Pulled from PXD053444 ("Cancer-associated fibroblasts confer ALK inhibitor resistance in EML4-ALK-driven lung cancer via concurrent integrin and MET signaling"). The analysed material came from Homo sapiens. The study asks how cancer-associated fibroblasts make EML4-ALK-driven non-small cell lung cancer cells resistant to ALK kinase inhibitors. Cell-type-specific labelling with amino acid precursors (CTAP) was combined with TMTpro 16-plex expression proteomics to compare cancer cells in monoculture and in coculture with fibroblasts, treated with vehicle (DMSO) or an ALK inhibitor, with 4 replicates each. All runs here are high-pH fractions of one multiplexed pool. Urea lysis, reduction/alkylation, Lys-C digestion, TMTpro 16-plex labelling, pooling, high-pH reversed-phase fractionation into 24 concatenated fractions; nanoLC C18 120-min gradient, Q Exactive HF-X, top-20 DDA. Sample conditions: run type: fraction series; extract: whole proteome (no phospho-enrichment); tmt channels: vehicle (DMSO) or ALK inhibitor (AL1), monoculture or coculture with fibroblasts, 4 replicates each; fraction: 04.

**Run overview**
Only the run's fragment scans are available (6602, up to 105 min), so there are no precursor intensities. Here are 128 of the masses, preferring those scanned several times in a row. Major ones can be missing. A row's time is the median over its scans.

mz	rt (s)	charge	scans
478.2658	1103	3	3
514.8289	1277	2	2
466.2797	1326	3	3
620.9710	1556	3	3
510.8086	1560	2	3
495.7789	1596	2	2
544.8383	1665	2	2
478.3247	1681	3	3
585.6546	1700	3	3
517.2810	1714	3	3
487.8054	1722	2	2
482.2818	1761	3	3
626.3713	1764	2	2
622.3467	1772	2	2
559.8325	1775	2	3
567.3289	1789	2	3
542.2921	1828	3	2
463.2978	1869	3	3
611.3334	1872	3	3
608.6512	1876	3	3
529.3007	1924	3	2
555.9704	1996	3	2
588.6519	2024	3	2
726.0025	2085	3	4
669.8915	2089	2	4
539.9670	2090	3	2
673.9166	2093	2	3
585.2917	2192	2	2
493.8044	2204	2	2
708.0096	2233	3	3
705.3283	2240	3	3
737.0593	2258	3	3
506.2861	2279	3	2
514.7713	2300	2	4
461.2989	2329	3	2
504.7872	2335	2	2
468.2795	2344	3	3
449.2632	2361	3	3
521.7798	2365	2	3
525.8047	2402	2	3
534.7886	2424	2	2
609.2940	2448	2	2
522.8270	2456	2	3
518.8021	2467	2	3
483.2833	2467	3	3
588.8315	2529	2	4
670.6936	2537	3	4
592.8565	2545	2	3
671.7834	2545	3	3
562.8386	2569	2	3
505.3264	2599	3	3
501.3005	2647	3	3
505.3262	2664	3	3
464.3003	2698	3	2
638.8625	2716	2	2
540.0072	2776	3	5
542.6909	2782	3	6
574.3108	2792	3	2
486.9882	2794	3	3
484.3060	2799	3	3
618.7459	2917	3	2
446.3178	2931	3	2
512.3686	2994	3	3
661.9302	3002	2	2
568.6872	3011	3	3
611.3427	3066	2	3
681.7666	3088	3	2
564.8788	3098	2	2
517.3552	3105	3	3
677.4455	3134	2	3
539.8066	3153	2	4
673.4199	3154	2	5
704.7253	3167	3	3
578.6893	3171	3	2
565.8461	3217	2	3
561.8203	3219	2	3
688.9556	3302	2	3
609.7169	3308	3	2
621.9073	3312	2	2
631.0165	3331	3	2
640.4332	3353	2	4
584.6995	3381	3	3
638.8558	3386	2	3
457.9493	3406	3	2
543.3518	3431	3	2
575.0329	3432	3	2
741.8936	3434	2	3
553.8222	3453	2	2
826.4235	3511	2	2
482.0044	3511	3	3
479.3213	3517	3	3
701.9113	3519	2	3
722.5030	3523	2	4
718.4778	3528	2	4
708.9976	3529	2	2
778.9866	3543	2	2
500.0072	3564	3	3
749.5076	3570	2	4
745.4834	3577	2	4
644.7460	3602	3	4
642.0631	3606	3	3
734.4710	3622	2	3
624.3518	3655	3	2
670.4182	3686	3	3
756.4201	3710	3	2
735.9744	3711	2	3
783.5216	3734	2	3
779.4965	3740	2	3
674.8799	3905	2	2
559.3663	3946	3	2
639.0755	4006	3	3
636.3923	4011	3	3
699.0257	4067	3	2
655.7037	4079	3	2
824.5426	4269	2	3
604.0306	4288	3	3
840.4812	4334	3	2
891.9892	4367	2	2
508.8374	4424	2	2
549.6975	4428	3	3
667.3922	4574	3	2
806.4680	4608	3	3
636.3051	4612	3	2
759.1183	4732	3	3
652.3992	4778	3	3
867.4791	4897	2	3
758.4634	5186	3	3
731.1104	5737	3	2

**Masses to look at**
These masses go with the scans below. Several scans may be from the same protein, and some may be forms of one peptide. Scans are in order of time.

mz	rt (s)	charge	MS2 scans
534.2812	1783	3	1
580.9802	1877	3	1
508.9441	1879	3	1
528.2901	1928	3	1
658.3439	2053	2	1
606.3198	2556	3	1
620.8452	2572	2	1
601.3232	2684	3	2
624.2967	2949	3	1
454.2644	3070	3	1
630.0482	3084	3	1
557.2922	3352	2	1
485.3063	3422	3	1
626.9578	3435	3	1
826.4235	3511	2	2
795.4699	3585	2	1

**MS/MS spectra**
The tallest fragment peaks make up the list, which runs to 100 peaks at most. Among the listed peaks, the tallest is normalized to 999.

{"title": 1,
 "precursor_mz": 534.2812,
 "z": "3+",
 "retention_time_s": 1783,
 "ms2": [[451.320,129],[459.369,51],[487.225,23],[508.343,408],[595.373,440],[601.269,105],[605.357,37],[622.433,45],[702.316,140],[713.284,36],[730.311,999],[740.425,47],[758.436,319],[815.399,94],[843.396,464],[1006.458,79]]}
Peptide: RDNTNEIYSGK[+304.2071]
ID confidence: 99%
From: Integrin beta-1 (ITGB1, P05556)
Interpreted peaks:
730.31: b6
843.40: b7
595.37: y3
508.34: y2
758.44: y4
702.32: a6
451.32: y1
601.27: b5
815.40: a7
1006.46: b8
740.43: y4-H2O
713.28: b6-NH3
487.23: b4

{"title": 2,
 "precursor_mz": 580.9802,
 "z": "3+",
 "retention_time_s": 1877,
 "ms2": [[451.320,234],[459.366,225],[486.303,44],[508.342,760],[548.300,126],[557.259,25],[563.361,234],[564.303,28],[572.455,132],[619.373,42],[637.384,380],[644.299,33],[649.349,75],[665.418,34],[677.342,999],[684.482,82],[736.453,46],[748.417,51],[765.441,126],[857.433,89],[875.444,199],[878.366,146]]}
Peptide: [+304.2071]-NEEPTTQEGK[+304.2071]
ID confidence: 99%
From: Cytospin-B (SPECC1, Q5M775)
Interpreted peaks:
677.34: b3
508.34: y2
637.38: y3
451.32: y1
875.44: b5
548.30: b2
765.44: y4
857.43: b5-H2O
649.35: a3
748.42: y4-NH3
619.37: y3-H2O
557.26: int(PTTQE)

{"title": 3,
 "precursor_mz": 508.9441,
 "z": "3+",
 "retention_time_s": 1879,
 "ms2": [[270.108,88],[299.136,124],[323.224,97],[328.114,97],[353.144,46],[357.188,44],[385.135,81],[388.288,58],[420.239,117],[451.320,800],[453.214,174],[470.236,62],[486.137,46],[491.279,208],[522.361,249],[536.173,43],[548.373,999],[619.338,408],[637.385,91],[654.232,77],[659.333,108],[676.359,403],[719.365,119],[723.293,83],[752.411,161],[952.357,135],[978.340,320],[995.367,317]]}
Peptide: [+304.2071]-DAQGPDDAK[+304.2071]
ID confidence: 99%
From: Sister chromatid cohesion protein PDS5 homolog B (PDS5B, Q9NTI5)
Interpreted peaks:
451.32: y1
619.34: b3
676.36: b4
522.36: y2
491.28: b2
752.41: y4
420.24: b1
659.33: b4-NH3
328.11: int(PDD)
637.39: y3
270.11: int(GPD)
385.14: int(GPDD)

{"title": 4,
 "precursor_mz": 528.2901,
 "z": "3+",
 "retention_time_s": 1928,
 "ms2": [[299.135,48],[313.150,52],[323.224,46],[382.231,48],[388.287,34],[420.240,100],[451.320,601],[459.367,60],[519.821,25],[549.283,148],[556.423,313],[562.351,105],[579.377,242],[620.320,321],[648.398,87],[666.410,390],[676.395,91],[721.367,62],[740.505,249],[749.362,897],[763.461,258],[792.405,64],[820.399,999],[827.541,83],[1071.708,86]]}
Peptide: [+304.2071]-DEAEAPSQK[+304.2071]
ID confidence: 99%
From: DNA repair protein XRCC1 (XRCC1, P18887)
Interpreted peaks:
820.40: b5
749.36: b4
451.32: y1
666.41: y3
620.32: b3
763.46: y4
579.38: y2
549.28: b2
562.35: y2-NH3
420.24: b1
648.40: y3-H2O
792.41: a5
721.37: a4
313.15: int(PSQ)
382.23: y4 2+

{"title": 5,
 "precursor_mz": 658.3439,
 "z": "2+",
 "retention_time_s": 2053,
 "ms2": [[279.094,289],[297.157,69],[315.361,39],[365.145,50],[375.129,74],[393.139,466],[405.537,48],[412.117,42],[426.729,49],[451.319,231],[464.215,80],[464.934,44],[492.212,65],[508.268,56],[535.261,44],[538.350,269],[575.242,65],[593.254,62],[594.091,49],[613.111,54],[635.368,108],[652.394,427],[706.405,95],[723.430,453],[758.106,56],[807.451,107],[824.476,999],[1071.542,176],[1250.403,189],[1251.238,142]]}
Peptide: DYNVTANSK[+304.2071]
ID confidence: 99%
From: L-lactate dehydrogenase A chain (LDHA, P00338)
Interpreted peaks:
824.48: y5
393.14: b3
723.43: y4
652.39: y3
279.09: b2
538.35: y2
451.32: y1
635.37: y3-NH3
807.45: y5-NH3
706.41: y4-NH3
464.22: a4
375.13: b3-H2O
492.21: b4
575.24: b5-H2O
593.25: b5
365.15: a3

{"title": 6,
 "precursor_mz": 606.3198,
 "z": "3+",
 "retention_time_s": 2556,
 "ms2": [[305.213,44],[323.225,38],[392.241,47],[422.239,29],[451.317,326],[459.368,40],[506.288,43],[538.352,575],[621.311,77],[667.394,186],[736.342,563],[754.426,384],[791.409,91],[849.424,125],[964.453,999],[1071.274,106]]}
Peptide: [+304.2071]-SNDDLDVSESK[+304.2071]
ID confidence: 99%
From: NAD-dependent protein deacetylase sirtuin-1 (SIRT1, Q96EB6)
Interpreted peaks:
964.45: b6
538.35: y2
736.34: b4
754.43: y4
451.32: y1
667.39: y3
849.42: b5
621.31: b3
392.24: b1
305.21: whole tag
506.29: b2

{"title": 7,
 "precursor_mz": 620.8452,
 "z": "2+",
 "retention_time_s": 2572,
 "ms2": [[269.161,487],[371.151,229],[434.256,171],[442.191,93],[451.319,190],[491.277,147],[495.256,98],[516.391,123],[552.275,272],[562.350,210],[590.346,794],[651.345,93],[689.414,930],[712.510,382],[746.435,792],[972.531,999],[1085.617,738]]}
Peptide: [+304.2071]-EGVVGPELH
ID confidence: 99%
From: Plectin (PLEC, Q15149)
Interpreted peaks:
972.53: b7
689.41: b4
590.35: b3
746.44: b5
1085.62: b8
269.16: y2
552.28: y5
562.35: a3
434.26: b1
491.28: b2
495.26: y4
651.35: y6

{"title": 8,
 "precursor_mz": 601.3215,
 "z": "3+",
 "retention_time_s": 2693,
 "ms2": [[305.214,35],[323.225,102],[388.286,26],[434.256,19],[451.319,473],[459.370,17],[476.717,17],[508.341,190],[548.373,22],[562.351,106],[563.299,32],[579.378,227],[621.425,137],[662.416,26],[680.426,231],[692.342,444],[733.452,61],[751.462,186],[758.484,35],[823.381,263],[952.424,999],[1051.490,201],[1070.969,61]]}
Peptide: [+304.2071]-EEEMEVATQK[+304.2071]
ID confidence: 99%
From: Serine/threonine-protein kinase MRCK beta (CDC42BPB, Q9Y5S2)
Interpreted peaks:
952.42: b5
451.32: y1
692.34: b3
823.38: b4
680.43: y3
579.38: y2
1051.49: b6
751.46: y4
562.35: y2-NH3
733.45: y4-H2O
305.21: whole tag
563.30: b2
662.42: y3-H2O
434.26: b1

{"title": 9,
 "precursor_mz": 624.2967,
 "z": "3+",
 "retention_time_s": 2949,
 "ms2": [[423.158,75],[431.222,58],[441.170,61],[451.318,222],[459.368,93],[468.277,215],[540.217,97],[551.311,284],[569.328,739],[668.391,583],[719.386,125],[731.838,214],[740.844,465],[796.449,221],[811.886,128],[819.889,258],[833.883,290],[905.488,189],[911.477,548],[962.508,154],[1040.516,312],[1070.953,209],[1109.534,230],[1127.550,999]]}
Peptide: [+304.2071]-YTVQDESHSEWVS
ID confidence: 99%
From: Small ribosomal subunit protein RACK1 (RACK1, P63244)
Interpreted peaks:
1127.55: b7
569.33: b2
668.39: b3
911.48: b5
740.84: b10 2+
1040.52: b6
833.88: b11 2+
551.31: b2-H2O
1109.53: b7-H2O
796.45: b4
468.28: b1
731.84: b10-H2O 2+
540.22: int(HSEW)
441.17: int(ESHS)

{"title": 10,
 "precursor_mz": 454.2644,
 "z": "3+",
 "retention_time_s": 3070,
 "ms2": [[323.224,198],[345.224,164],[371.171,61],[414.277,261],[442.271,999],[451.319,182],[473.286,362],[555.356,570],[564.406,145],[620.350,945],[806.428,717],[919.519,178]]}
Peptide: [+304.2071]-HLWFQGIR
ID confidence: 99%
From: Epiplakin (EPPK1, P58107)
Interpreted peaks:
442.27: b1
620.35: y5
806.43: y6
555.36: b2
473.29: y4
414.28: a1
919.52: y7
345.22: y3

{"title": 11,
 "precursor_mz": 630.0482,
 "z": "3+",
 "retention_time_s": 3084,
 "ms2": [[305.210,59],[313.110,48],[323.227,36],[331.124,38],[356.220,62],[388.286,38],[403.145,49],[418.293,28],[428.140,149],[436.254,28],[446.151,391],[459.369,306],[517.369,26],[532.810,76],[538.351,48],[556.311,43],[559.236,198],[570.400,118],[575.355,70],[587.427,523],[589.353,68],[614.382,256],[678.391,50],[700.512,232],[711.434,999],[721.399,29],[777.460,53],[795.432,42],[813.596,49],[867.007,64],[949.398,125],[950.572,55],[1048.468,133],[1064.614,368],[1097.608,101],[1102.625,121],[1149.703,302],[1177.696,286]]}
Peptide: [+304.2071]-RSVFVGNLPYK[+304.2071]
ID confidence: 90%
From: RNA-binding protein 34 (RBM34, P42696)
Interpreted peaks:
711.43: y3
1064.61: b7
1149.70: a8
1177.70: b8
614.38: y2
532.81: b7 2+
589.35: b8 2+
356.22: y3 2+
950.57: b6
777.46: b4-NH3

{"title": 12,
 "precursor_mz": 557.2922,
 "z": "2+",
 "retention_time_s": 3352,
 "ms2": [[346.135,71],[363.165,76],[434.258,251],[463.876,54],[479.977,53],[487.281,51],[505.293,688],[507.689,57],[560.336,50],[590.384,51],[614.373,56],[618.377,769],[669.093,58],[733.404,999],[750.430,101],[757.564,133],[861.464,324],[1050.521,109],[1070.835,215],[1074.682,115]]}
Peptide: [+304.2071]-EALDQSF
ID confidence: 95%
From: Protein Njmu-R1 (C17orf75, Q9HAS0)
Interpreted peaks:
733.40: b4
618.38: b3
505.29: b2
861.46: b5
434.26: b1
363.17: y3-H2O
487.28: b2-H2O
590.38: a3

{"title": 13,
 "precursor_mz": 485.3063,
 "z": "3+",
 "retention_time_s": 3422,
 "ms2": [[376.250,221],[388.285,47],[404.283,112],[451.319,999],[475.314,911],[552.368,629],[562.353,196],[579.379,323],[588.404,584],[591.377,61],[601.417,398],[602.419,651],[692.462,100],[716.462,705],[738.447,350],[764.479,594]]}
Peptide: [+304.2071]-AVLQWTK[+304.2071]
ID confidence: 99%
From: ERO1-like protein alpha (ERO1A, Q96HE7)
Interpreted peaks:
451.32: y1
475.31: b2
716.46: b4
552.37: y2
588.40: b3
738.45: y3
376.25: b1

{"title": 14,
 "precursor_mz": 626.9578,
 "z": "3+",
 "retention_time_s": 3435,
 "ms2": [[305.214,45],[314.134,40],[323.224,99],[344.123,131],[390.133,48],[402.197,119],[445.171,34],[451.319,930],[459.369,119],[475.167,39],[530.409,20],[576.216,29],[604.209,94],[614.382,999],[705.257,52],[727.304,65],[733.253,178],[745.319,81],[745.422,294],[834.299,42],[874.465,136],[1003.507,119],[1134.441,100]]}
Peptide: NSVTPDMMEEMYK[+304.2071]
ID confidence: 99%
From: Large ribosomal subunit protein uL18 (RPL5, P46777)
Interpreted peaks:
614.38: y2
451.32: y1
745.42: y3
733.25: int(PDMMEE)
874.47: y4
1003.51: y5
402.20: b4
1134.44: b10
604.21: int(PDMME)
745.32: b7
727.30: b7-H2O
390.13: int(MEE)
305.21: whole tag
314.13: int(TPD)
475.17: int(PDMM)

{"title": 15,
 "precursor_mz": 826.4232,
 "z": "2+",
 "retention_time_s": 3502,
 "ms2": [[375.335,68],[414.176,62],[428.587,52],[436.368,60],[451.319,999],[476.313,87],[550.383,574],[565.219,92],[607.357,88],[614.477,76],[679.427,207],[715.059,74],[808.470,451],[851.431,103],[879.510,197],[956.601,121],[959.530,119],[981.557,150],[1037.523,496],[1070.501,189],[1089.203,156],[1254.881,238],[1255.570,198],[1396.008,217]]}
Peptide: not identified

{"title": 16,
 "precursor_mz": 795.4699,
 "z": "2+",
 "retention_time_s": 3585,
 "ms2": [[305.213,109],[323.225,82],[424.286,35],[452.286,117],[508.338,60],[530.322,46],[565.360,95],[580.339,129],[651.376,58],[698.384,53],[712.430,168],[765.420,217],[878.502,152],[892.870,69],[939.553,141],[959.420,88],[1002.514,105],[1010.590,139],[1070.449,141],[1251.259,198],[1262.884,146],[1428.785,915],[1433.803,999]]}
Peptide: [+304.2071]-FQANIFNK[+304.2071]
ID confidence: 99%
From: Myosin phosphatase Rho-interacting protein (MPRIP, Q6WCQ1)
Interpreted peaks:
765.42: b4
712.43: y3
878.50: b5
939.55: y5
1010.59: y6
580.34: b2
305.21: whole tag
565.36: y2
651.38: b3
424.29: a1

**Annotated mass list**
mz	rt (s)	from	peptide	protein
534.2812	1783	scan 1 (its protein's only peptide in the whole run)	RDNTNEIYSGK[+304.2071]	ITGB1 (rests on one peptide)
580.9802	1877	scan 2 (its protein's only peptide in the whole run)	[+304.2071]-NEEPTTQEGK[+304.2071]	SPECC1 (rests on one peptide)
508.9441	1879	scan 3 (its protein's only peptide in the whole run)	[+304.2071]-DAQGPDDAK[+304.2071]	PDS5B (rests on one peptide)
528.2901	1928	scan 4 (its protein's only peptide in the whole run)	[+304.2071]-DEAEAPSQK[+304.2071]	XRCC1 (rests on one peptide)
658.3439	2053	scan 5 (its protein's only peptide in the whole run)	DYNVTANSK[+304.2071]	LDHA (rests on one peptide)
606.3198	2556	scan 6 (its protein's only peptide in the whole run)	[+304.2071]-SNDDLDVSESK[+304.2071]	SIRT1 (rests on one peptide)
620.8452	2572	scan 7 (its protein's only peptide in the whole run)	[+304.2071]-EGVVGPELH	PLEC (rests on one peptide)
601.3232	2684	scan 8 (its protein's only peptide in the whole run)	[+304.2071]-EEEMEVATQK[+304.2071]	CDC42BPB (rests on one peptide)
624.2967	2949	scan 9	[+304.2071]-YTVQDESHSEWVS	RACK1
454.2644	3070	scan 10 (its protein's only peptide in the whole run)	[+304.2071]-HLWFQGIR	EPPK1 (rests on one peptide)
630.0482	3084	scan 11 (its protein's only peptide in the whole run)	[+304.2071]-RSVFVGNLPYK[+304.2071]	RBM34 (rests on one peptide)
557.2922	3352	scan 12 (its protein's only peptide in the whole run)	[+304.2071]-EALDQSF	C17orf75 (rests on one peptide)
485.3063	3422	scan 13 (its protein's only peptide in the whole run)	[+304.2071]-AVLQWTK[+304.2071]	ERO1A (rests on one peptide)
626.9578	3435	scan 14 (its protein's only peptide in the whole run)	NSVTPDMMEEMYK[+304.2071]	RPL5 (rests on one peptide)
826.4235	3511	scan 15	unknown	-
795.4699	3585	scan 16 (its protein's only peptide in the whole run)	[+304.2071]-FQANIFNK[+304.2071]	MPRIP (rests on one peptide)